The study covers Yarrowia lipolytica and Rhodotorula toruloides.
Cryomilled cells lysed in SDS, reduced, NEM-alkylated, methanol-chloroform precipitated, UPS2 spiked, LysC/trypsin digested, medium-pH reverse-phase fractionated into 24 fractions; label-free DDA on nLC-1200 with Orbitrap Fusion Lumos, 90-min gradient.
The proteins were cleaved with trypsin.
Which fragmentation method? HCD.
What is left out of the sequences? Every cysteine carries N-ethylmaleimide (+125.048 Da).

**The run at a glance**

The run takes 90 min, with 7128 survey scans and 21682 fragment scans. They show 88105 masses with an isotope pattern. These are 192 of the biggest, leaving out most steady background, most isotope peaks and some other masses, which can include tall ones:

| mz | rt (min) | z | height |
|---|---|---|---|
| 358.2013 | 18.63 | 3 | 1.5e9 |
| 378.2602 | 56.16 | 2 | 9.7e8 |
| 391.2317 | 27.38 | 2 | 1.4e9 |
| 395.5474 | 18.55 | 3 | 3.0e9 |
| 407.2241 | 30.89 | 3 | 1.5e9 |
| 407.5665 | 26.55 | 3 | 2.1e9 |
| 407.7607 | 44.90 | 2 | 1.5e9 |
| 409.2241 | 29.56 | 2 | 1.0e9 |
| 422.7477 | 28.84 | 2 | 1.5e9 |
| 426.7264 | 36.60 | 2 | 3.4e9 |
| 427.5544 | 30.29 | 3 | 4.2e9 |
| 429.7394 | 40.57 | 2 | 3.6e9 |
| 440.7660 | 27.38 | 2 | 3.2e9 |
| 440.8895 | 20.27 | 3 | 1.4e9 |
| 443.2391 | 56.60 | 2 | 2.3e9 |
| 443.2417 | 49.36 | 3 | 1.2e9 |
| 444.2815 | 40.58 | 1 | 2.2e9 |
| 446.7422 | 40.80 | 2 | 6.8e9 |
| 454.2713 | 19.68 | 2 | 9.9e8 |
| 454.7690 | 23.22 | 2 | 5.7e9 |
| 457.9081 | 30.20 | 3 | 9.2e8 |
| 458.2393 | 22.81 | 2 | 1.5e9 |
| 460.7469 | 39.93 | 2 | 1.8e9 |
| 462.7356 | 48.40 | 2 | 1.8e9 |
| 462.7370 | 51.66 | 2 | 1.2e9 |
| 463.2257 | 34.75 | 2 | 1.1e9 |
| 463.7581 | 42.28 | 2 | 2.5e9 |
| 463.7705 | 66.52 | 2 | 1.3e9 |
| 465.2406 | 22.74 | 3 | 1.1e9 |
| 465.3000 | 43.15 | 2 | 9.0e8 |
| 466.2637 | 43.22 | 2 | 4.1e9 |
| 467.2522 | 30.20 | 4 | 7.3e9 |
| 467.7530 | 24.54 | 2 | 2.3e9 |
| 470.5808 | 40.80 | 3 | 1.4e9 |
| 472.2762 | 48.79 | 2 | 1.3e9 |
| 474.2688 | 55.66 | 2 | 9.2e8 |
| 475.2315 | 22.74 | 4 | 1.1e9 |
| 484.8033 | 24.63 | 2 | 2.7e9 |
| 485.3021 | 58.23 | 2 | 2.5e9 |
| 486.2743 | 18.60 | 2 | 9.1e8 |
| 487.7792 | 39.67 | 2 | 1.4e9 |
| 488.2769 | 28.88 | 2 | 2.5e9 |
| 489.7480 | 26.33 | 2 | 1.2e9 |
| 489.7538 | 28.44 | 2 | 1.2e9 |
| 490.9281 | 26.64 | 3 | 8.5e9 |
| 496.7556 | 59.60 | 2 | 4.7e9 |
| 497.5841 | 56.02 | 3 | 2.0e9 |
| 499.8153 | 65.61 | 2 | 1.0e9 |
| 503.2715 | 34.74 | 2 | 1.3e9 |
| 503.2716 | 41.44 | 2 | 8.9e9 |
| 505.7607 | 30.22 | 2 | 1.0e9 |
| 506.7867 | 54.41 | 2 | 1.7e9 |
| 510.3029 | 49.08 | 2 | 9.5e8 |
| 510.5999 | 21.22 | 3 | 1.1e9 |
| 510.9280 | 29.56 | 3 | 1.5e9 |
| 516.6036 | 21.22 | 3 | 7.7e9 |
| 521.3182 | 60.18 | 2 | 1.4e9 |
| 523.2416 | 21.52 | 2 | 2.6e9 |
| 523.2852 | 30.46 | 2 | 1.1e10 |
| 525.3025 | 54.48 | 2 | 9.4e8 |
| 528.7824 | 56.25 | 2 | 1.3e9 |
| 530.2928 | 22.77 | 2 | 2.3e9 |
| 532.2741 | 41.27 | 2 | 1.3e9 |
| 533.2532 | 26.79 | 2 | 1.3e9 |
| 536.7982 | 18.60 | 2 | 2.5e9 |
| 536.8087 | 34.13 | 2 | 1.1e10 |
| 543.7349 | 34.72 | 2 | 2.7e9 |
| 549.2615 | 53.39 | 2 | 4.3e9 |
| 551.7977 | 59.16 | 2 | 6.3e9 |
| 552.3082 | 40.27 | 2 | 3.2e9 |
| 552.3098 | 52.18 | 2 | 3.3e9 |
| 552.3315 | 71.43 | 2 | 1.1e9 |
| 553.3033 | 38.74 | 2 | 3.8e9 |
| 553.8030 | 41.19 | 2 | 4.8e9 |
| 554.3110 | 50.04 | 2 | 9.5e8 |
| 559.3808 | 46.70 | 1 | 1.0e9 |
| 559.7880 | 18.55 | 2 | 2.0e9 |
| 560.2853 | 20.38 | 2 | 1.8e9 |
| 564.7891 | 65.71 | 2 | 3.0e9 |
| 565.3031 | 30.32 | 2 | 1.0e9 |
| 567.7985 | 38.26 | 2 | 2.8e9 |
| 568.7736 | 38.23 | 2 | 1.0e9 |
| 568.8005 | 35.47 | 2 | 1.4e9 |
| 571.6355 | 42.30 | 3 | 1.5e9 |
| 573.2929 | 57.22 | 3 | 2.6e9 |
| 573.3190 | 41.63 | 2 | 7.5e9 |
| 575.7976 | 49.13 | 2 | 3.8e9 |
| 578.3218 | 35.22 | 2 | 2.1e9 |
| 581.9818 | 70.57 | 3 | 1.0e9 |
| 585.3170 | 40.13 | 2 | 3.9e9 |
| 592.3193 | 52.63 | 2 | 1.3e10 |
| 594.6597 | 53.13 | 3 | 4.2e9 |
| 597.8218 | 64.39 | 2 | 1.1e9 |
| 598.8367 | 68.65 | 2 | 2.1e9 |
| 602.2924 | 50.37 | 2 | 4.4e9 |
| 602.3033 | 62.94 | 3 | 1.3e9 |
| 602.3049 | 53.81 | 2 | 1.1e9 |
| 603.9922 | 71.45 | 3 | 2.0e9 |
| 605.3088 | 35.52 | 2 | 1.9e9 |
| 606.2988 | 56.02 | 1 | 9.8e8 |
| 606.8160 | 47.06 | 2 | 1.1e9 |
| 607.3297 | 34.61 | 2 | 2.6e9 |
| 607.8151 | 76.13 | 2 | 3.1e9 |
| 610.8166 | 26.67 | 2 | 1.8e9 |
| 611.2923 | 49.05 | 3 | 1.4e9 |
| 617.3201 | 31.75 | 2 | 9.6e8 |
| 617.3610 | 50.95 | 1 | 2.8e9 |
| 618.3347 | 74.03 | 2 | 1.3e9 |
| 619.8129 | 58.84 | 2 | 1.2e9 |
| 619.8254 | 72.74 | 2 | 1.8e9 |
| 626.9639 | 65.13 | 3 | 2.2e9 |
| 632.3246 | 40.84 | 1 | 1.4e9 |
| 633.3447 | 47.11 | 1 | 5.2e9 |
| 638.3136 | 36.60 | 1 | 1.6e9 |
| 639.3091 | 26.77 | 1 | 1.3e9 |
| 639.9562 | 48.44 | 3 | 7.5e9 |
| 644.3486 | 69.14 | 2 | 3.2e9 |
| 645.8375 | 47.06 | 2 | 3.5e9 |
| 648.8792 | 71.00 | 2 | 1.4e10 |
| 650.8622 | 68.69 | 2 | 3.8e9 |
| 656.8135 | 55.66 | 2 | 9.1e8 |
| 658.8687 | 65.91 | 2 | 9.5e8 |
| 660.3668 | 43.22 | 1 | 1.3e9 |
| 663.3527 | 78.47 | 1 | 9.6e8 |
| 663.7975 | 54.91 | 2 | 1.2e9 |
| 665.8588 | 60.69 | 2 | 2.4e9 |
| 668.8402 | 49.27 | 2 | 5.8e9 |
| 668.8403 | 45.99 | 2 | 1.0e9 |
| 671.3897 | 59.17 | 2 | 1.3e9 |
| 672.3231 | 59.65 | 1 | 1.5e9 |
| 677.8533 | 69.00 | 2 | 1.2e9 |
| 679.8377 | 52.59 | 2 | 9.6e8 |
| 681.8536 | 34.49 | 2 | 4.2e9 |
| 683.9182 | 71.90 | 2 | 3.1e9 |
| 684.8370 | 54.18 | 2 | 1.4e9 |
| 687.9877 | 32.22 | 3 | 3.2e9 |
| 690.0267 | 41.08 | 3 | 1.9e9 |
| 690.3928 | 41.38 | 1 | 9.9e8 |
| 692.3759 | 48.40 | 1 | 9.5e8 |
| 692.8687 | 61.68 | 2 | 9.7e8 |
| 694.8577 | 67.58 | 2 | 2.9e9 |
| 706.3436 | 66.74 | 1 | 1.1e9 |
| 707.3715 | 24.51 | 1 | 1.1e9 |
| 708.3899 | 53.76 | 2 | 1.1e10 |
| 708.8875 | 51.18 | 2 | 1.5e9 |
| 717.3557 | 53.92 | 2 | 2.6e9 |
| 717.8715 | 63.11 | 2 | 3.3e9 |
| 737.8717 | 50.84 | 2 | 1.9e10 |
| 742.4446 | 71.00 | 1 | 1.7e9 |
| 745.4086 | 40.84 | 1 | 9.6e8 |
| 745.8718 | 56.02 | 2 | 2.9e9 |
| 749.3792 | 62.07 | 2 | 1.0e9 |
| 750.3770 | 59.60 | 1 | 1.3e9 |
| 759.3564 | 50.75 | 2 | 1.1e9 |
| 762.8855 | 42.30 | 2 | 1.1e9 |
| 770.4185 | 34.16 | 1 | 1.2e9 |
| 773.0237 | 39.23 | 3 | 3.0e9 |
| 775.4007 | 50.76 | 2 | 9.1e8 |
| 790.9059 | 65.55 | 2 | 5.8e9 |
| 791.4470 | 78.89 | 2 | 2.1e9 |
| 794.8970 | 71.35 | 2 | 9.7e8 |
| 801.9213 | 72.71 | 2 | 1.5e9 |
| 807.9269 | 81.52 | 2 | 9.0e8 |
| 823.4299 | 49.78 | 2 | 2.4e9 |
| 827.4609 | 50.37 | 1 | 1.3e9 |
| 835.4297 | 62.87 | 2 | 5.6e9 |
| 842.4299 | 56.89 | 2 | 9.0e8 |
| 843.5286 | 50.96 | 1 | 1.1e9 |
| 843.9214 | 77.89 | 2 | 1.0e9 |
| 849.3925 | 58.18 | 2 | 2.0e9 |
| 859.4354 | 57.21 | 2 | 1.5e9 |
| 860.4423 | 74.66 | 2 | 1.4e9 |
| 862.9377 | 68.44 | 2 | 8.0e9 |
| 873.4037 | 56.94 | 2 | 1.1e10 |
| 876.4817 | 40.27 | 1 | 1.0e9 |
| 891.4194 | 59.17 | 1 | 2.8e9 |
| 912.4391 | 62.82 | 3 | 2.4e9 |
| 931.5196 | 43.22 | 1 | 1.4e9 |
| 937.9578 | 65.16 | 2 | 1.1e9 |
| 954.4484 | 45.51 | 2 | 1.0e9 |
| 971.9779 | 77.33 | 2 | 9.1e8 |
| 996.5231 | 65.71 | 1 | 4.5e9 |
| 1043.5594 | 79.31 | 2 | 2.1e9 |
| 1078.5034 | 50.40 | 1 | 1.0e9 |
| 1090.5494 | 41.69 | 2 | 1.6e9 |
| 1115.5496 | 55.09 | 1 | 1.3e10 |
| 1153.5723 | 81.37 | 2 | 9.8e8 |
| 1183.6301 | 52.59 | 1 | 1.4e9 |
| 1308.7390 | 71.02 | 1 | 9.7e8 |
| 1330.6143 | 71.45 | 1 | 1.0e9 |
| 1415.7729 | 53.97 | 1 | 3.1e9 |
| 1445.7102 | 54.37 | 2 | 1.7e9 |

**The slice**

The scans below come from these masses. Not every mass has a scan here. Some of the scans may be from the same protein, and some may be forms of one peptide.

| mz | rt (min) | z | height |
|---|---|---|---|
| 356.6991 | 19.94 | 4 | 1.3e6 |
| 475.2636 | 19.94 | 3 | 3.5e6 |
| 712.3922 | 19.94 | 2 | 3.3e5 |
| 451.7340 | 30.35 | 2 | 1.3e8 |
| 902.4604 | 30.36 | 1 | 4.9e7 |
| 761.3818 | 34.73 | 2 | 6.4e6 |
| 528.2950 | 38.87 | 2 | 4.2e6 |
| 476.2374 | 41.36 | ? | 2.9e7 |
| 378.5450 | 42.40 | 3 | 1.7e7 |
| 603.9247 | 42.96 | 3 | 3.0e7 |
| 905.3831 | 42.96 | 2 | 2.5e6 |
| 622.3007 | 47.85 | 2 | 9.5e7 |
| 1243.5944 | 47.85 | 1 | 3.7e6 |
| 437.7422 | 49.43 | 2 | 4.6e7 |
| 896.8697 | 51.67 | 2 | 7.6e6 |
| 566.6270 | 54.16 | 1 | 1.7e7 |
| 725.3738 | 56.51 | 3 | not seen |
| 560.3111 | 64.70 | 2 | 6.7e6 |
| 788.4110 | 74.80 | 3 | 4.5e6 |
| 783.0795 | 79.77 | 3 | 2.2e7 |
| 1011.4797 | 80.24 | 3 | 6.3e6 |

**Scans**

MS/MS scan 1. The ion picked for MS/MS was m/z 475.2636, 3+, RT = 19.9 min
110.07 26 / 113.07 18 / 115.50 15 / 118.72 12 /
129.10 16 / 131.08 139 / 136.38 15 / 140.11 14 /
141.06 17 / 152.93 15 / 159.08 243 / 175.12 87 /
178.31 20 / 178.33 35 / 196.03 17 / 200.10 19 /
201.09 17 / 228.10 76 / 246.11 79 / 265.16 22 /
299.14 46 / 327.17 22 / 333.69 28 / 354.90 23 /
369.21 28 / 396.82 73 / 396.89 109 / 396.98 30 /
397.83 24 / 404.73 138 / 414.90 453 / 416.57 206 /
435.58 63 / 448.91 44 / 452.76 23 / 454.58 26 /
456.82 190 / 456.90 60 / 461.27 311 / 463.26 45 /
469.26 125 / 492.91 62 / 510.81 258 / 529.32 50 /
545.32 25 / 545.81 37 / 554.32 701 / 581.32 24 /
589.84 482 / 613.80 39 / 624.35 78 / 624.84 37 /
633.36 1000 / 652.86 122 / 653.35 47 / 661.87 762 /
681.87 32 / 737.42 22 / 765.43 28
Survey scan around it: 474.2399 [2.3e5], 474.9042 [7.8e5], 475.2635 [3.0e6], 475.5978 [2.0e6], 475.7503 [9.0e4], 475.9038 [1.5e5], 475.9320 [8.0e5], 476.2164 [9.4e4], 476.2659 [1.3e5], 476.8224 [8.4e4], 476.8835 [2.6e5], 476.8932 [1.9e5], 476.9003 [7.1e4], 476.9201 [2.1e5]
Hits:
  TGSASVLAAHPTRR (firm)
From: DUF202 domain-containing protein (AAT19DRAFT_9956, A0A2T0A1H2)
Ions assigned: 175.12 is y1 | 529.32 is y4 | 265.16 is y4^2 | 333.69 is y5^2 | 737.42 is y6 | 369.21 is y6^2 | 404.73 is y7^2 | 461.27 is y8^2 | 510.81 is y9^2 | 554.32 is y10^2 | 589.84 is y11^2 | 633.36 is y12^2 | 661.87 is y13^2 | 159.08 is b2 | 246.11 is b3 | 452.76 is y8-NH3^2 | 545.32 is y10-H2O^2 | 545.81 is y10-NH3^2 | 581.32 is y11-NH3^2 | 624.35 is y12-H2O^2 | 624.84 is y12-NH3^2 | 652.86 is y13-H2O^2 | 653.35 is y13-NH3^2 | 141.06 is b2-H2O | 228.10 is b3-H2O | 299.14 is b4-H2O | 131.08 is a2 | 469.26 is parent-H2O^3 | 110.07 is H immonium

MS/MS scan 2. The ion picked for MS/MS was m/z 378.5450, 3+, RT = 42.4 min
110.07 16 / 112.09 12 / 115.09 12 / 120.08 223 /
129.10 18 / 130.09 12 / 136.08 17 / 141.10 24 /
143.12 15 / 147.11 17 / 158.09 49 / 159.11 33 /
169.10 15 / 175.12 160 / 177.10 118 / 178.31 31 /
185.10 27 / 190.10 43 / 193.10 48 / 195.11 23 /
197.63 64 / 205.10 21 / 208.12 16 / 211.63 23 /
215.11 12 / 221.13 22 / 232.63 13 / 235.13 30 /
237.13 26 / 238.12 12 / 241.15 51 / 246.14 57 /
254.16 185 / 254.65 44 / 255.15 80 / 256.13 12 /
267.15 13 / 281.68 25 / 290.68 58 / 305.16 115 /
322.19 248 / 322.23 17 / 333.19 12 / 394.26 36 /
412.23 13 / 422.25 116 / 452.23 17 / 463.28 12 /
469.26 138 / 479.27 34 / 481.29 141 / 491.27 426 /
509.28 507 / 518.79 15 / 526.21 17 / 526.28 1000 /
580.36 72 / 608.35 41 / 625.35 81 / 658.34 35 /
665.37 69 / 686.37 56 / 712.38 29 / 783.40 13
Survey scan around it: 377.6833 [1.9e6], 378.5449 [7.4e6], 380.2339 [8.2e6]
Hits:
  PRPASVGFFR (firm)
From: Uncharacterized protein (FGENESH: predicted gene_5.345, A0A0K3CB10)
Ions assigned: 175.12 is y1 | 322.19 is y2 | 469.26 is y3 | 235.13 is y3^2 | 526.28 is y4 | 625.35 is y5 | 712.38 is y6 | 518.79 is y9^2 | 254.16 is b2 | 422.25 is b4 | 211.63 is b4^2 | 509.28 is b5 | 255.15 is b5^2 | 608.35 is b6 | 665.37 is b7 | 333.19 is b7^2 | 158.09 is y1-NH3 | 305.16 is y2-NH3 | 452.23 is y3-NH3 | 237.13 is b2-NH3 | 491.27 is b5-H2O | 246.14 is b5-H2O^2 | 394.26 is a4 | 481.29 is a5 | 580.36 is a6 | 141.10 is PA-CO internal | 169.10 is PA internal | 177.10 is GF-CO internal | 205.10 is GF internal | 238.12 is PAS-H2O internal | 256.13 is PAS internal | 412.23 is RPAS internal | 112.09 is R-NH3 immonium | 120.08 is F immonium

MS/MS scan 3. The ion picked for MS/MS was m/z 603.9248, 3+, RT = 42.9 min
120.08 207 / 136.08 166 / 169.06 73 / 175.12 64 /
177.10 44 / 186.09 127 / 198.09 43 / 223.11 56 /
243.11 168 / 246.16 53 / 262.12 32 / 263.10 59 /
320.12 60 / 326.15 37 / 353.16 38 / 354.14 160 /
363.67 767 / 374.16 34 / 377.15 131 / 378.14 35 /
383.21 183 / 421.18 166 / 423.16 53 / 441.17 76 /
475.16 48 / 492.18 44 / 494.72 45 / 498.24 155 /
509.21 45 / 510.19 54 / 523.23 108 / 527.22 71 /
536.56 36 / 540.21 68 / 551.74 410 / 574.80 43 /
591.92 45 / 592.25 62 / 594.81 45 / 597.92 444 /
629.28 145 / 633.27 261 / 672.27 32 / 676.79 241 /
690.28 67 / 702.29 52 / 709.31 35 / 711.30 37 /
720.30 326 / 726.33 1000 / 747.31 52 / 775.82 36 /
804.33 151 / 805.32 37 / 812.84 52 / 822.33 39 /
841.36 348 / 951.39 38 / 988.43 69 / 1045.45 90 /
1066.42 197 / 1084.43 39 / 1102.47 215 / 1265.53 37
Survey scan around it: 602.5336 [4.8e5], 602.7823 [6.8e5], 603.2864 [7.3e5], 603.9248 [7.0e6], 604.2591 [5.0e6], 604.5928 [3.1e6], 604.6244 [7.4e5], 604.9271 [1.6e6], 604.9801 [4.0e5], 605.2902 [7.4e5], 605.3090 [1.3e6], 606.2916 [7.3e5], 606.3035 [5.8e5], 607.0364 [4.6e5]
Hits:
  QGGQSSYGGFDPMDHAR (firm)
From: BY PROTMAP: gi|472583782|gb|EMS21406.1| GATA transcription factor [Rhodosporidium toruloides NP11] gi|647402199|emb|CDR48480.1| RHTO0S18e00980g1_1 [Rhodosporidium toruloides] (FGENESH: predicted gene_4.90, A0A0K3CC29)
Ions assigned: 175.12 is y1 | 246.16 is y2 | 383.21 is y3 | 498.24 is y4 | 629.28 is y5 | 726.33 is y6 | 363.67 is y6^2 | 841.36 is y7 | 421.18 is y7^2 | 988.43 is y8 | 494.72 is y8^2 | 1045.45 is y9 | 523.23 is y9^2 | 1102.47 is y10 | 551.74 is y10^2 | 1265.53 is y11 | 633.27 is y11^2 | 676.79 is y12^2 | 720.30 is y13^2 | 812.84 is y15^2 | 186.09 is b2 | 243.11 is b3 | 822.33 is b9 | 1084.43 is b11 | 709.31 is y6-NH3 | 711.30 is y13-H2O^2 | 775.82 is y14-NH3^2 | 169.06 is b2-NH3 | 353.16 is b4-H2O | 354.14 is b4-NH3 | 441.17 is b5-NH3 | 527.22 is b6-H2O | 690.28 is b7-H2O | 747.31 is b8-H2O | 804.33 is b9-H2O | 805.32 is b9-NH3 | 951.39 is b10-H2O | 1066.42 is b11-H2O | 597.92 is parent-H2O^3 | 262.12 is GGF internal | 263.10 is FD internal | 320.12 is GFD internal | 377.15 is GGFD internal | 120.08 is F immonium | 136.08 is Y immonium

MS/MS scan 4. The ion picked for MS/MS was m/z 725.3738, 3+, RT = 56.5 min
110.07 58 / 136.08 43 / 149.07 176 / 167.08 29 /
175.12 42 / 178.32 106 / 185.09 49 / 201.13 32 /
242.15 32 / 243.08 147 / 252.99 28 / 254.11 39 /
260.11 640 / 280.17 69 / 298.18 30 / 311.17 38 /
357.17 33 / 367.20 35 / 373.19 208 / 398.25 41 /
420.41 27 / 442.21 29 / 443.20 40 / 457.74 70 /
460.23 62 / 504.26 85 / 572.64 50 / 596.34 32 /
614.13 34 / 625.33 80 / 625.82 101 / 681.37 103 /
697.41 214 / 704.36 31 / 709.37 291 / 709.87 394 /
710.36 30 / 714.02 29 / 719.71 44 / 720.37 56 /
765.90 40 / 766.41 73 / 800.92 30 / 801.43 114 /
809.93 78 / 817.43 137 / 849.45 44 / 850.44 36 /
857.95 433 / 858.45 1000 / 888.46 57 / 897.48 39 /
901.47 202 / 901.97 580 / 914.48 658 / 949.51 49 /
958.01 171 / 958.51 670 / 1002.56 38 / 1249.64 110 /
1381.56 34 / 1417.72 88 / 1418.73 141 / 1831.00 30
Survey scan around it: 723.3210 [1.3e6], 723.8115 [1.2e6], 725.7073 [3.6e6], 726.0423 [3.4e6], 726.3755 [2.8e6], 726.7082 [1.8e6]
Hits:
  MQLSPSLPAPTHPPPPTYSR (firm)
From: BY PROTMAP: gi|472587499|gb|EMS24995.1| mitochondrial protein [Rhodosporidium toruloides NP11] gi|647398548|emb|CDR42565.1| RHTO0S07e01288g1_1 [Rhodosporidium toruloides] (FGENESH: predicted gene_12.51, A0A0K3CNI4)
Ions assigned: 175.12 is y1 | 720.37 is y6 | 817.43 is y7 | 914.48 is y8 | 457.74 is y8^2 | 1249.64 is y11 | 625.33 is y11^2 | 1417.72 is y13 | 709.37 is y13^2 | 765.90 is y14^2 | 857.95 is y16^2 | 901.47 is y17^2 | 958.01 is y18^2 | 260.11 is b2 | 373.19 is b3 | 460.23 is b4 | 800.92 is y15-NH3^2 | 849.45 is y16-NH3^2 | 949.51 is y18-NH3^2 | 243.08 is b2-NH3 | 442.21 is b4-H2O | 443.20 is b4-NH3 | 719.71 is parent-NH3^3 | 167.08 is SP-H2O internal | 185.09 is SP internal | 201.13 is LS internal | 242.15 is QL internal | 504.26 is PAPTH internal | 110.07 is H immonium | 136.08 is Y immonium | 625.82 is y11^2 M+1 | 709.87 is y13^2 M+1 | 1418.73 is y13 M+1

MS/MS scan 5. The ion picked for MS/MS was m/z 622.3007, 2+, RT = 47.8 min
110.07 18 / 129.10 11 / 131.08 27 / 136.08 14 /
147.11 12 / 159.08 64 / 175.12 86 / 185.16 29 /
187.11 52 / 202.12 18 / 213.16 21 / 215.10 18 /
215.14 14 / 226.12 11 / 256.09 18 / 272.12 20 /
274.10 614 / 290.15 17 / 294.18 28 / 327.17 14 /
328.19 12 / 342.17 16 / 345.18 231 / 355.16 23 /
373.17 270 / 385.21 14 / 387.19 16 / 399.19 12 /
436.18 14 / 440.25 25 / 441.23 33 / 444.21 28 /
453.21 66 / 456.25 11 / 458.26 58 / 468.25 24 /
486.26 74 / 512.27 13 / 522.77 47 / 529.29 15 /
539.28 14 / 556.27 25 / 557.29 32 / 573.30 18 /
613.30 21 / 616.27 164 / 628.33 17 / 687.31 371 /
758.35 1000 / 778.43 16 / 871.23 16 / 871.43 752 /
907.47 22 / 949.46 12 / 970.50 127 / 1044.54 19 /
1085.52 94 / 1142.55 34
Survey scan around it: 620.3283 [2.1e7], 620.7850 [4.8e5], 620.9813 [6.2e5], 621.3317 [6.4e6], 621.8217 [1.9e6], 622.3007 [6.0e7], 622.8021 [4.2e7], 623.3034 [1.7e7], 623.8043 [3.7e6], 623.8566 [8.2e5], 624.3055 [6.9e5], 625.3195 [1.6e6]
Hits:
  TGDVIAAYYDR (firm)
From: DNA-directed RNA polymerase subunit beta (FGENESH: predicted gene_2.542, A0A0K3CA30)
Ions assigned: 175.12 is y1 | 290.15 is y2 | 453.21 is y3 | 616.27 is y4 | 687.31 is y5 | 758.35 is y6 | 871.43 is y7 | 970.50 is y8 | 1085.52 is y9 | 1142.55 is y10 | 159.08 is b2 | 274.10 is b3 | 373.17 is b4 | 486.26 is b5 | 557.29 is b6 | 628.33 is b7 | 436.18 is y3-NH3 | 256.09 is b3-H2O | 355.16 is b4-H2O | 468.25 is b5-H2O | 539.28 is b6-H2O | 131.08 is a2 | 345.18 is a4 | 458.26 is a5 | 529.29 is a6 | 613.30 is parent-H2O^2 | 185.16 is VI-CO internal | 187.11 is DV-CO internal | 213.16 is VI internal | 215.10 is DV internal | 272.12 is GDV internal | 328.19 is DVI internal | 385.21 is GDVI internal | 136.08 is Y immonium

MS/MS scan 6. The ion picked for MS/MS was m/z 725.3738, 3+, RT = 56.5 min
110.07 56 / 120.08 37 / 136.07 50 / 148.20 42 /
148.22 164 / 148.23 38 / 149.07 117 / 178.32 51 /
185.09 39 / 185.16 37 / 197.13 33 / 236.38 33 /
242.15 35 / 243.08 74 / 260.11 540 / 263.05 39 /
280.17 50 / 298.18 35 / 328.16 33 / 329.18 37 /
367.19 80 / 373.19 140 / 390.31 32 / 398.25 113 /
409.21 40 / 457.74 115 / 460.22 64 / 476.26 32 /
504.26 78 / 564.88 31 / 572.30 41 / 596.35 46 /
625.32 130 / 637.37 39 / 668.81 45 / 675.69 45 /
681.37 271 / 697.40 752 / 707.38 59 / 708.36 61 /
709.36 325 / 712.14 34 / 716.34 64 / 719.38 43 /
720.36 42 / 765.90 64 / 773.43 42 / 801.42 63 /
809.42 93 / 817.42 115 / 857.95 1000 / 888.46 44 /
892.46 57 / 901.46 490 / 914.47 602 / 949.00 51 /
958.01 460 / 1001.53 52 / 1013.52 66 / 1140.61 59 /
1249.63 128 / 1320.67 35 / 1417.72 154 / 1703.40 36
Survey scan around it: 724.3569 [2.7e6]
Same precursor as scan 4 and at about the same time. The peaks in common include scan 4's y11, y11^2, y13, y13^2, y14^2, y16^2, y17^2 and y18^2.
Hits:
  MQLSPSLPAPTHPPPPTYSR (firm)
From: BY PROTMAP: gi|472587499|gb|EMS24995.1| mitochondrial protein [Rhodosporidium toruloides NP11] gi|647398548|emb|CDR42565.1| RHTO0S07e01288g1_1 [Rhodosporidium toruloides] (FGENESH: predicted gene_12.51, A0A0K3CNI4)
Ions assigned: 720.36 is y6 | 817.42 is y7 | 409.21 is y7^2 | 914.47 is y8 | 457.74 is y8^2 | 1249.63 is y11 | 625.32 is y11^2 | 1320.67 is y12 | 1417.72 is y13 | 709.36 is y13^2 | 765.90 is y14^2 | 809.42 is y15^2 | 857.95 is y16^2 | 901.46 is y17^2 | 958.01 is y18^2 | 260.11 is b2 | 373.19 is b3 | 460.22 is b4 | 892.46 is y17-H2O^2 | 949.00 is y18-H2O^2 | 1013.52 is y19-NH3^2 | 243.08 is b2-NH3 | 719.38 is parent-H2O^3 | 185.09 is SP internal | 242.15 is QL internal | 280.17 is LSP-H2O internal | 298.18 is LSP internal | 329.18 is QLS internal | 367.19 is PAPT internal | 504.26 is PAPTH internal | 110.07 is H immonium | 136.07 is Y immonium

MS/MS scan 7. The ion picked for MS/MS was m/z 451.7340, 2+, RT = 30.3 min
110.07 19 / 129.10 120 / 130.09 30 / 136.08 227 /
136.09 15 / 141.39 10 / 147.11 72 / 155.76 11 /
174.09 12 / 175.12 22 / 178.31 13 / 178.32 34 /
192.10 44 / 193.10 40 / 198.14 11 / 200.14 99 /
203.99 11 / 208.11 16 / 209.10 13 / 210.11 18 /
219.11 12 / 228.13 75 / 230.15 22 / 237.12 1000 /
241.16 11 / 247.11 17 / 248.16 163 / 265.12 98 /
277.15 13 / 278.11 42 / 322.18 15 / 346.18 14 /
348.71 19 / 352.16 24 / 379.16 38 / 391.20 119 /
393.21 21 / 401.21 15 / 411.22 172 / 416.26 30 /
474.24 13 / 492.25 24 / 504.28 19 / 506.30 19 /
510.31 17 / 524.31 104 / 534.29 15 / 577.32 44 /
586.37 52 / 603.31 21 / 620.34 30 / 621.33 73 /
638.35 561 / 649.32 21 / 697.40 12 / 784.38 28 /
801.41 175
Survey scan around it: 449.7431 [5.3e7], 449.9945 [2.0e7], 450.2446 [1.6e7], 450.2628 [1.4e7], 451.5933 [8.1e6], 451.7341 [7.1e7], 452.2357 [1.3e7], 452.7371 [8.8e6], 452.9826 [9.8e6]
Hits:
  TYNLYTK (firm)
From: DNA-directed RNA polymerase subunit beta (FGENESH: predicted gene_2.542, A0A0K3CA30)
Ions assigned: 147.11 is y1 | 248.16 is y2 | 411.22 is y3 | 524.31 is y4 | 638.35 is y5 | 801.41 is y6 | 401.21 is y6^2 | 265.12 is b2 | 379.16 is b3 | 129.10 is y1-H2O | 130.09 is y1-NH3 | 230.15 is y2-H2O | 393.21 is y3-H2O | 506.30 is y4-H2O | 620.34 is y5-H2O | 621.33 is y5-NH3 | 784.38 is y6-NH3 | 247.11 is b2-H2O | 474.24 is b4-H2O | 237.12 is a2 | 200.14 is NL-CO internal | 228.13 is NL internal | 277.15 is LY internal | 278.11 is YN internal | 391.20 is YNL internal | 136.08 is Y immonium

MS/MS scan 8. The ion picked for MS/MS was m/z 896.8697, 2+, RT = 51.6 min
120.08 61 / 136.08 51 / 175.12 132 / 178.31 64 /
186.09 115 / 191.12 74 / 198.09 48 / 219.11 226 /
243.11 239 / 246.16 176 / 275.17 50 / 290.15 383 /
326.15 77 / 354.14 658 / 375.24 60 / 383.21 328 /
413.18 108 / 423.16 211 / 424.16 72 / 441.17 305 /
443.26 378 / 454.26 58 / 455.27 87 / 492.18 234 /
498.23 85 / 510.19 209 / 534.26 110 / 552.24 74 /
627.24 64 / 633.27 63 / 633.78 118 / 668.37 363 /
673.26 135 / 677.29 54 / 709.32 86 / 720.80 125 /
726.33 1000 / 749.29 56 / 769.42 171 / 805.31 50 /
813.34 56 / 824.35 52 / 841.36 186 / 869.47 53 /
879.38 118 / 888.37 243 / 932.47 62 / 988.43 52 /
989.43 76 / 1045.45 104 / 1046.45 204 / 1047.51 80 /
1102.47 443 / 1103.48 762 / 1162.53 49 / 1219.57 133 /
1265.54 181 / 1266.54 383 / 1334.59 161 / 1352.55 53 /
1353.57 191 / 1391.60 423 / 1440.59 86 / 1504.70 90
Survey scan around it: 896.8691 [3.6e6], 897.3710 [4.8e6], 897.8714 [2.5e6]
Against scan 3, the neutral mass is about 17.03 Da lighter. Shared peaks include scan 3's y3, y6, y7, y8, y9, y10, y11 and y11^2. Moved by the same mass: scan 3's b9 to 805.31.
Hits:
  [-17.0265]-QGGQSSYGGFDPMDHAR (firm)
From: BY PROTMAP: gi|472583782|gb|EMS21406.1| GATA transcription factor [Rhodosporidium toruloides NP11] gi|647402199|emb|CDR48480.1| RHTO0S18e00980g1_1 [Rhodosporidium toruloides] (FGENESH: predicted gene_4.90, A0A0K3CC29)
Ions assigned: 175.12 is y1 | 246.16 is y2 | 383.21 is y3 | 726.33 is y6 | 841.36 is y7 | 988.43 is y8 | 1045.45 is y9 | 1102.47 is y10 | 1265.54 is y11 | 633.27 is y11^2 | 1352.55 is y12 | 354.14 is b4 | 441.17 is b5 | 805.31 is b9 | 423.16 is b5-H2O | 510.19 is b6-H2O | 673.26 is b7-H2O | 198.09 is a3 | 326.15 is a4 | 413.18 is a5 | 186.09 is GQ internal | 243.11 is GGQ internal | 120.08 is F immonium | 136.08 is Y immonium

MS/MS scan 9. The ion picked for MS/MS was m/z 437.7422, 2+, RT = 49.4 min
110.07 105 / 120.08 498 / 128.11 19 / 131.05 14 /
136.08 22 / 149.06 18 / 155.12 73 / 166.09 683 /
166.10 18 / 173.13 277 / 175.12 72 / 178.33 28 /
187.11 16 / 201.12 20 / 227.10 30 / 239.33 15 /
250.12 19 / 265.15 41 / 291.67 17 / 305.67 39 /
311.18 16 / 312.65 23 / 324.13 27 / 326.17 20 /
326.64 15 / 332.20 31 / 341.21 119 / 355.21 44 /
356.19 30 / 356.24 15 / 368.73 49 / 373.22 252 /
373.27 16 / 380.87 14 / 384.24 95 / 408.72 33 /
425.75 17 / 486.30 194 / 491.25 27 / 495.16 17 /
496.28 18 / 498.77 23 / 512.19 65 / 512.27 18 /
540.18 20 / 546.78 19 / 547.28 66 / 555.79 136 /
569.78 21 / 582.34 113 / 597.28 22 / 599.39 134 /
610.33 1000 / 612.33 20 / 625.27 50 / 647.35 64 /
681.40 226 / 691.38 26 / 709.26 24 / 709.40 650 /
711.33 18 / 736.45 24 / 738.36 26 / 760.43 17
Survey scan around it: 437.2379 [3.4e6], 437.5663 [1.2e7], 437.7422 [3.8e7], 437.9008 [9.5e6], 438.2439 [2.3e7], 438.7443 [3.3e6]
Hits:
  GGIRPEVF (good)
From: BY PROTMAP: gi|472587499|gb|EMS24995.1| mitochondrial protein [Rhodosporidium toruloides NP11] gi|647398548|emb|CDR42565.1| RHTO0S07e01288g1_1 [Rhodosporidium toruloides] (FGENESH: predicted gene_12.51, A0A0K3CNI4)
Ions assigned: 166.09 is y1 | 265.15 is y2 | 491.25 is y4 | 647.35 is y5 | 760.43 is y6 | 384.24 is b4 | 610.33 is b6 | 305.67 is b6^2 | 709.40 is b7 | 355.21 is b7^2 | 691.38 is b7-H2O | 356.24 is a4 | 582.34 is a6 | 681.40 is a7 | 227.10 is PE internal | 326.17 is PEV internal | 496.28 is IRPE internal | 120.08 is F immonium

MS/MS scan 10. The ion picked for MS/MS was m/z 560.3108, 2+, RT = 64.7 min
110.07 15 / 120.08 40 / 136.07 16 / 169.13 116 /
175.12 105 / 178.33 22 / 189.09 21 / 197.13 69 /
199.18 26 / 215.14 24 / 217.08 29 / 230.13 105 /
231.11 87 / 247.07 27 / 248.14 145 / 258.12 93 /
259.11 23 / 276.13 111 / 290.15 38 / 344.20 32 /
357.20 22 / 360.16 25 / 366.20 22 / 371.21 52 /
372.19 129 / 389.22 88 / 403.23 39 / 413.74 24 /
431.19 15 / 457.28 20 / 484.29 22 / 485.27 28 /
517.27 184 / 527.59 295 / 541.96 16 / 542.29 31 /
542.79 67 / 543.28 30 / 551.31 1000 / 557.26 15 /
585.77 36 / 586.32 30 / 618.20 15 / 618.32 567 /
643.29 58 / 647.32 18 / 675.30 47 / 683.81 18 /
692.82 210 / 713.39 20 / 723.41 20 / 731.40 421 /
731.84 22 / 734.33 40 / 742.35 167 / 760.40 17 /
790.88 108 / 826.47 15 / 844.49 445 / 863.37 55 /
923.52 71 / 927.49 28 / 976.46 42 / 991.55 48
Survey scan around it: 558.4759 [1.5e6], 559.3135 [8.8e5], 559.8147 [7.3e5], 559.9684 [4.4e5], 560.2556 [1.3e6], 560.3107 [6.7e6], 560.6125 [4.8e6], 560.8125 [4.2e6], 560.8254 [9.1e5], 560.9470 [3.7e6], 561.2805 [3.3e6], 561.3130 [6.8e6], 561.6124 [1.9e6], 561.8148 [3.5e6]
Hits:
  QFLLTNLDR (firm)
From: Alpha/Beta hydrolase fold (FGENESH: predicted gene_15.199, A0A0K3CQS3)
Ions assigned: 175.12 is y1 | 290.15 is y2 | 403.23 is y3 | 517.27 is y4 | 618.32 is y5 | 731.40 is y6 | 366.20 is y6^2 | 844.49 is y7 | 991.55 is y8 | 276.13 is b2 | 389.22 is b3 | 713.39 is y6-H2O | 357.20 is y6-H2O^2 | 826.47 is y7-H2O | 413.74 is y7-H2O^2 | 258.12 is b2-H2O | 259.11 is b2-NH3 | 371.21 is b3-H2O | 372.19 is b3-NH3 | 484.29 is b4-H2O | 485.27 is b4-NH3 | 586.32 is b5-NH3 | 927.49 is b8-H2O | 248.14 is a2 | 551.31 is parent-H2O^2 | 197.13 is LT-H2O internal | 215.14 is LT internal | 120.08 is F immonium

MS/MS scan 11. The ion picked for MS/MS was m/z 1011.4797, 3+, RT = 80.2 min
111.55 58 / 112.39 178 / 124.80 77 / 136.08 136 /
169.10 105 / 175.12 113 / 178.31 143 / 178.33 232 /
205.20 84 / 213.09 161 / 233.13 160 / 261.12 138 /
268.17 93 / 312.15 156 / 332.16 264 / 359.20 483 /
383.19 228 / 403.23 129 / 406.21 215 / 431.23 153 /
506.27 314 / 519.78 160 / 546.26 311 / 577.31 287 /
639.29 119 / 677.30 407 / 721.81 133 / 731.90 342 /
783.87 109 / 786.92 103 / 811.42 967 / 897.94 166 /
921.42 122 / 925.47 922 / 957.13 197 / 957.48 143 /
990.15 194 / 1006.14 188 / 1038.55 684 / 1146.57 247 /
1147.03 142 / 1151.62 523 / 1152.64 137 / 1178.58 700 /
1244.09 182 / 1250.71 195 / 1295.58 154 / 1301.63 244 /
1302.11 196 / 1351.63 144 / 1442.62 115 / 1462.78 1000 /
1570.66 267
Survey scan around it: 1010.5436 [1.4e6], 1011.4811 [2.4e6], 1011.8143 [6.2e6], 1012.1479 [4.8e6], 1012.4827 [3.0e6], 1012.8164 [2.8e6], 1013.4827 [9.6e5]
Hits:
  YPAVDMPFTESGM[+15.9949]QPDVIINPHAFPSR (firm)
From: DNA-directed RNA polymerase subunit beta (FGENESH: predicted gene_2.542, A0A0K3CA30)
Ions assigned: 175.12 is y1 | 359.20 is y3 | 506.27 is y4 | 577.31 is y5 | 811.42 is y7 | 406.21 is y7^2 | 925.47 is y8 | 1038.55 is y9 | 519.78 is y9^2 | 1151.62 is y10 | 1250.71 is y11 | 1462.78 is y13 | 731.90 is y13^2 | 897.94 is y16^2 | 1178.58 is y21^2 | 1244.09 is y22^2 | 1301.63 is y23^2 | 957.13 is y26^3 | 261.12 is b2 | 332.16 is b3 | 431.23 is b4 | 546.26 is b5 | 677.30 is b6 | 921.42 is b8 | 1295.58 is b12 | 1442.62 is b13 | 1570.66 is b14 | 786.92 is y14-H2O^2 | 233.13 is a2 | 990.15 is parent-CH4SO^3 | 169.10 is PA internal | 213.09 is PD internal | 268.17 is PAV internal | 312.15 is PDV internal | 383.19 is PAVD internal | 136.08 is Y immonium

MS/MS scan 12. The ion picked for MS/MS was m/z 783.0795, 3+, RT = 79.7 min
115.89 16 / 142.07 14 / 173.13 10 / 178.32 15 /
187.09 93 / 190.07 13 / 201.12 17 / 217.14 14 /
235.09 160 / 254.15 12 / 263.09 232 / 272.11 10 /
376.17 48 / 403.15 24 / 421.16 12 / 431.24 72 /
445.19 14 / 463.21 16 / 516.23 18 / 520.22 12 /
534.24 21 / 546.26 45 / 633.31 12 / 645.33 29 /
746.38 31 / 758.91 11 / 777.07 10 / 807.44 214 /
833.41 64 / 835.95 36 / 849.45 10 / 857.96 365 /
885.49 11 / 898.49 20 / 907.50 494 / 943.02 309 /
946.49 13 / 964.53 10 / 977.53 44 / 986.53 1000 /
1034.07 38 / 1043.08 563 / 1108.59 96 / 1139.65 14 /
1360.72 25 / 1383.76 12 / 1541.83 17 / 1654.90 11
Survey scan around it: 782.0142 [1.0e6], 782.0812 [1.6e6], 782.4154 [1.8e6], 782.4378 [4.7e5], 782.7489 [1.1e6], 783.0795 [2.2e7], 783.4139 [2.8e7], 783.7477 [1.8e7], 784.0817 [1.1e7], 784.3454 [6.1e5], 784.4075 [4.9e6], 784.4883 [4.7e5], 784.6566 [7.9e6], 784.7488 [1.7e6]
Hits:
  MMISAVTPRPIGFLSTVDAQGR (firm)
From: FGENESH: predicted gene_2.382 protein (FGENESH: predicted gene_2.382, A0A0K3C9N9)
Ions assigned: 431.24 is y4 | 546.26 is y5 | 645.33 is y6 | 746.38 is y7 | 833.41 is y8 | 946.49 is y9 | 1360.72 is y13 | 758.91 is y14^2 | 807.44 is y15^2 | 857.96 is y16^2 | 907.50 is y17^2 | 943.02 is y18^2 | 986.53 is y19^2 | 1043.08 is y20^2 | 1108.59 is y21^2 | 263.09 is b2 | 376.17 is b3 | 463.21 is b4 | 534.24 is b5 | 633.31 is b6 | 849.45 is y16-NH3^2 | 898.49 is y17-H2O^2 | 977.53 is y19-H2O^2 | 1034.07 is y20-H2O^2 | 445.19 is b4-H2O | 516.23 is b5-H2O | 235.09 is a2 | 777.07 is parent-H2O^3 | 173.13 is IS-CO internal | 201.12 is IS internal

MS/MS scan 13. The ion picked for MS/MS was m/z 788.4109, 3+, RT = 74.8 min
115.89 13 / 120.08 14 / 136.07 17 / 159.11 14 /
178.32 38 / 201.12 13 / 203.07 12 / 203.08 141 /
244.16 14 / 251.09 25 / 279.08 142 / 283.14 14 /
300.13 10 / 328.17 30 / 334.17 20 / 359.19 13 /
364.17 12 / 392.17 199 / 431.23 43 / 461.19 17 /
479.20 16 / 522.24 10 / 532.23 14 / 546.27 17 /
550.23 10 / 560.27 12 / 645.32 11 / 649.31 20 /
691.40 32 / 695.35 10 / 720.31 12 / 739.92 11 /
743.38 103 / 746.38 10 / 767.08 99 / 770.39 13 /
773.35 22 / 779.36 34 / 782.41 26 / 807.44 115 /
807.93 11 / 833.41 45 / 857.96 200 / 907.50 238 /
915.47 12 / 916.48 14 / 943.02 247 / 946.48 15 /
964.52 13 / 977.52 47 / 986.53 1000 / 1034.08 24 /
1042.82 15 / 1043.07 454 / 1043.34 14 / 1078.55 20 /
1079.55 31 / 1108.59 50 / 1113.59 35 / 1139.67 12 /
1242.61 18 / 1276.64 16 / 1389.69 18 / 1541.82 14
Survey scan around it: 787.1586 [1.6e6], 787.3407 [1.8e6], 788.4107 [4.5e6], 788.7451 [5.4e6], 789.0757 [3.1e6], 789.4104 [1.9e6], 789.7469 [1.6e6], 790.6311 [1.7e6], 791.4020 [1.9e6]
Against scan 12, this peptide measures about 15.99 Da heavier. Shared peaks include scan 12's y8, y15^2, y16^2, y17^2, y18^2, y19^2, y20^2 and y21^2. Shifted by that mass: that scan's b2 to 279.08, b3 to 392.17, b4 to 479.20, b5 to 550.23, b6 to 649.31.
Hits:
  M[+15.9949]MISAVTPRPIGFLSTVDAQGR (good)
  MM[+15.9949]ISAVTPRPIGFLSTVDAQGR (speculative)
The fragments leave the site open.
From: FGENESH: predicted gene_2.382 protein (FGENESH: predicted gene_2.382, A0A0K3C9N9)
Ions assigned for the first candidate: 431.23 is y4 | 546.27 is y5 | 746.38 is y7 | 833.41 is y8 | 807.44 is y15^2 | 857.96 is y16^2 | 907.50 is y17^2 | 943.02 is y18^2 | 986.53 is y19^2 | 1043.07 is y20^2 | 1108.59 is y21^2 | 279.08 is b2 | 392.17 is b3 | 479.20 is b4 | 550.23 is b5 | 649.31 is b6 | 977.52 is y19-H2O^2 | 1034.08 is y20-H2O^2 | 328.17 is b3-CH4SO | 461.19 is b4-H2O | 532.23 is b5-H2O | 251.09 is a2 | 364.17 is a3 | 767.08 is parent-CH4SO^3 | 782.41 is parent-H2O^3 | 201.12 is IS internal | 359.19 is SAVT internal | 120.08 is F immonium

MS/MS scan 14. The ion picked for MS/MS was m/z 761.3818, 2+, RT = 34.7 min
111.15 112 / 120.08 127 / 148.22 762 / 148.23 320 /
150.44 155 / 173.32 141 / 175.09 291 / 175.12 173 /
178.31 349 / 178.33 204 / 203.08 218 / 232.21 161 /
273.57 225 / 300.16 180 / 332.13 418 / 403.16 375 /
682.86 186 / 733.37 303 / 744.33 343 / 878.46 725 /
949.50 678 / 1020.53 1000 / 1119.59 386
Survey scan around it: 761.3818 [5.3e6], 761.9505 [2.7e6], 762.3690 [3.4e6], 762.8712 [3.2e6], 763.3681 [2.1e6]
Hits:
  AMEAVAAGTTTSAGGVK (good)
From: WD40-repeat-containing domain protein (AAT19DRAFT_14871, A0A2T0A943)
Ions assigned: 878.46 is y10 | 949.50 is y11 | 1020.53 is y12 | 1119.59 is y13 | 203.08 is b2 | 332.13 is b3 | 403.16 is b4 | 175.09 is a2

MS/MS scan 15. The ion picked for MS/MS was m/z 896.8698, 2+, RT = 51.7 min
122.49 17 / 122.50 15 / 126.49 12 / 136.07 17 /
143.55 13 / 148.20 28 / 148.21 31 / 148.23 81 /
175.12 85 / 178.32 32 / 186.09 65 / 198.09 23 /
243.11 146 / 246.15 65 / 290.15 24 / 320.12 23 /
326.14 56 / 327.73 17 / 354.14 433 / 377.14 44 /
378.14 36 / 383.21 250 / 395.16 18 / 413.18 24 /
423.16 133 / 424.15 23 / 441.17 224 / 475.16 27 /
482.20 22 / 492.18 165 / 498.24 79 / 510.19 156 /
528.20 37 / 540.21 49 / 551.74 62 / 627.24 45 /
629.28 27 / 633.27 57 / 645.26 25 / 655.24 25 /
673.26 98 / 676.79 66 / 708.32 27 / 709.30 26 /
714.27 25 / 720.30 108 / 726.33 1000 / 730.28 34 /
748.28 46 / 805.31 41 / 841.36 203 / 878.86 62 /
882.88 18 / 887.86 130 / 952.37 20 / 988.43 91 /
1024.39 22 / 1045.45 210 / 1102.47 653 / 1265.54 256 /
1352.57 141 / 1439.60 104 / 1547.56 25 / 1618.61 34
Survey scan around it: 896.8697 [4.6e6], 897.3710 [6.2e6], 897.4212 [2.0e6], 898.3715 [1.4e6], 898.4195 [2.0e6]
The same precursor as scan 8 and at about the same time. Shared peaks include scan 8's y6, y7, y8, y9, y10, y11, y11^2 and y12.
Hits:
  [-17.0265]-QGGQSSYGGFDPMDHAR (firm)
From: BY PROTMAP: gi|472583782|gb|EMS21406.1| GATA transcription factor [Rhodosporidium toruloides NP11] gi|647402199|emb|CDR48480.1| RHTO0S18e00980g1_1 [Rhodosporidium toruloides] (FGENESH: predicted gene_4.90, A0A0K3CC29)
Ions assigned: 175.12 is y1 | 246.15 is y2 | 383.21 is y3 | 498.24 is y4 | 629.28 is y5 | 726.33 is y6 | 841.36 is y7 | 988.43 is y8 | 1045.45 is y9 | 1102.47 is y10 | 551.74 is y10^2 | 1265.54 is y11 | 633.27 is y11^2 | 1352.57 is y12 | 676.79 is y12^2 | 1439.60 is y13 | 720.30 is y13^2 | 354.14 is b4 | 441.17 is b5 | 528.20 is b6 | 748.28 is b8 | 805.31 is b9 | 952.37 is b10 | 1547.56 is b15 | 1618.61 is b16 | 708.32 is y6-H2O | 709.30 is y6-NH3 | 423.16 is b5-H2O | 424.15 is b5-NH3 | 510.19 is b6-H2O | 673.26 is b7-H2O | 730.28 is b8-H2O | 198.09 is a3 | 326.14 is a4 | 887.86 is parent-H2O^2 | 186.09 is GQ internal | 243.11 is GGQ internal | 320.12 is GFD internal | 377.14 is GGFD internal | 136.07 is Y immonium

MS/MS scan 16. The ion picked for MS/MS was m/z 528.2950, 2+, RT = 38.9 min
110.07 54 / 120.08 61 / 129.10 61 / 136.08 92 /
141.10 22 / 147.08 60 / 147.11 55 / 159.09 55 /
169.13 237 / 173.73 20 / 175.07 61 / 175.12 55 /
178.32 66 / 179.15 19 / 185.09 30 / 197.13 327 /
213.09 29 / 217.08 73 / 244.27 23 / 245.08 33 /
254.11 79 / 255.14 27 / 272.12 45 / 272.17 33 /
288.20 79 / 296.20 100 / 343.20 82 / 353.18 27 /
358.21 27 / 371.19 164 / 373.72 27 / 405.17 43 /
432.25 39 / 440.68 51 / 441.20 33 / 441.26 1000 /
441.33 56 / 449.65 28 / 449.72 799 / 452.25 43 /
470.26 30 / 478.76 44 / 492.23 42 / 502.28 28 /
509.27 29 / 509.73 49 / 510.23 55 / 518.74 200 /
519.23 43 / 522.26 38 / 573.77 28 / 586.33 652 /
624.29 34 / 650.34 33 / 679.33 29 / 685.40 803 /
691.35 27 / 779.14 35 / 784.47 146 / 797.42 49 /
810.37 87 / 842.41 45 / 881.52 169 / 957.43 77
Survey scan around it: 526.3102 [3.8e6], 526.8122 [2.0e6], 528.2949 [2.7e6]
Hits:
  SSPVVGGSLPR (firm)
From: Uncharacterized protein (FGENESH: predicted gene_5.345, A0A0K3CB10)
Ions assigned: 175.12 is y1 | 272.17 is y2 | 586.33 is y6 | 685.40 is y7 | 784.47 is y8 | 881.52 is y9 | 441.26 is y9^2 | 175.07 is b2 | 272.12 is b3 | 371.19 is b4 | 470.26 is b5 | 255.14 is y2-NH3 | 254.11 is b3-H2O | 353.18 is b4-H2O | 452.25 is b5-H2O | 509.27 is b6-H2O | 147.08 is a2 | 343.20 is a4 | 169.13 is PV-CO internal | 185.09 is SP internal | 197.13 is PV internal | 296.20 is PVV internal

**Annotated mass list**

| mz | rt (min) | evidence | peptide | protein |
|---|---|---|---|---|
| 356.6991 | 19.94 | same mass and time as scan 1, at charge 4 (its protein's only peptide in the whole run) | TGSASVLAAHPTRR | DUF202 domain-containing protein (A0A2T0A1H2) (rests on one peptide) |
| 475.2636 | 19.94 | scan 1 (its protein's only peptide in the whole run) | TGSASVLAAHPTRR | DUF202 domain-containing protein (A0A2T0A1H2) (rests on one peptide) |
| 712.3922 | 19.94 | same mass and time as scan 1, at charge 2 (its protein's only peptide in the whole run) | TGSASVLAAHPTRR | DUF202 domain-containing protein (A0A2T0A1H2) (rests on one peptide) |
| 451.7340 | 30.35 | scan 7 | TYNLYTK | DNA-directed RNA polymerase subunit beta (A0A0K3CA30) |
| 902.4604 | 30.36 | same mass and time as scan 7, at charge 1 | TYNLYTK | DNA-directed RNA polymerase subunit beta (A0A0K3CA30) |
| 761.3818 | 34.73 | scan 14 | AMEAVAAGTTTSAGGVK | WD40-repeat-containing domain protein (A0A2T0A943) |
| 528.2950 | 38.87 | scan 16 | SSPVVGGSLPR | Uncharacterized protein (A0A0K3CB10) |
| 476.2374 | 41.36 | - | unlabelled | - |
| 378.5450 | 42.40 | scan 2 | PRPASVGFFR | Uncharacterized protein (A0A0K3CB10) |
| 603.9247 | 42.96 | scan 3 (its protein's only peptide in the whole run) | QGGQSSYGGFDPMDHAR | BY PROTMAP: gi|472583782|gb|EMS21406.1| GATA transcription factor [Rhodosporidium toruloides NP11] gi|647402199|emb|CDR48480.1| RHTO0S18e00980g1_1 [Rhodosporidium toruloides] (A0A0K3CC29) (rests on one peptide) |
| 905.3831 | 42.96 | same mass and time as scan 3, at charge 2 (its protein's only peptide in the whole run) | QGGQSSYGGFDPMDHAR | BY PROTMAP: gi|472583782|gb|EMS21406.1| GATA transcription factor [Rhodosporidium toruloides NP11] gi|647402199|emb|CDR48480.1| RHTO0S18e00980g1_1 [Rhodosporidium toruloides] (A0A0K3CC29) (rests on one peptide) |
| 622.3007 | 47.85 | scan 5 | TGDVIAAYYDR | DNA-directed RNA polymerase subunit beta (A0A0K3CA30) |
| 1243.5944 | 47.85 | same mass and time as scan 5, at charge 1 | TGDVIAAYYDR | DNA-directed RNA polymerase subunit beta (A0A0K3CA30) |
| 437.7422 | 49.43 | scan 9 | GGIRPEVF | BY PROTMAP: gi|472587499|gb|EMS24995.1| mitochondrial protein [Rhodosporidium toruloides NP11] gi|647398548|emb|CDR42565.1| RHTO0S07e01288g1_1 [Rhodosporidium toruloides] (A0A0K3CNI4) |
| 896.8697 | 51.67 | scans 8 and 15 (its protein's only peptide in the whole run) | [-17.0265]-QGGQSSYGGFDPMDHAR | BY PROTMAP: gi|472583782|gb|EMS21406.1| GATA transcription factor [Rhodosporidium toruloides NP11] gi|647402199|emb|CDR48480.1| RHTO0S18e00980g1_1 [Rhodosporidium toruloides] (A0A0K3CC29) (rests on one peptide) |
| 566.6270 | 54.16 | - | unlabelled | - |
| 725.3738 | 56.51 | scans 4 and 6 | MQLSPSLPAPTHPPPPTYSR | BY PROTMAP: gi|472587499|gb|EMS24995.1| mitochondrial protein [Rhodosporidium toruloides NP11] gi|647398548|emb|CDR42565.1| RHTO0S07e01288g1_1 [Rhodosporidium toruloides] (A0A0K3CNI4) |
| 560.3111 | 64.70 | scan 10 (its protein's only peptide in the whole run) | QFLLTNLDR | Alpha/Beta hydrolase fold (A0A0K3CQS3) (rests on one peptide) |
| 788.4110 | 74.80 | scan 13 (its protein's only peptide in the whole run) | M[+15.9949]MISAVTPRPIGFLSTVDAQGR (site uncertain) | FGENESH: predicted gene_2.382 protein (A0A0K3C9N9) (rests on one peptide) |
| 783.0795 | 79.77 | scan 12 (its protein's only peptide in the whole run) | MMISAVTPRPIGFLSTVDAQGR | FGENESH: predicted gene_2.382 protein (A0A0K3C9N9) (rests on one peptide) |
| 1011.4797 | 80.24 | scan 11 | YPAVDMPFTESGM[+15.9949]QPDVIINPHAFPSR | DNA-directed RNA polymerase subunit beta (A0A0K3CA30) |

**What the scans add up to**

- Scans 2 and 16: 2 peptides of Uncharacterized protein (FGENESH: predicted gene_5.345, A0A0K3CB10). These scans cover residues 63-73 and 671-680 of its 938 residues.
- Scans 4, 6 and 9: 2 peptides of BY PROTMAP: gi|472587499|gb|EMS24995.1| mitochondrial protein [Rhodosporidium toruloides NP11] gi|647398548|emb|CDR42565.1| RHTO0S07e01288g1_1 [Rhodosporidium toruloides] (FGENESH: predicted gene_12.51, A0A0K3CNI4). These scans cover residues 88-95 and 641-660 of its 687 residues.
- Scans 5, 7 and 11: 3 peptides of DNA-directed RNA polymerase subunit beta (FGENESH: predicted gene_2.542, A0A0K3CA30). These scans cover residues 333-339, 872-882 and 948-974 of its 1235 residues.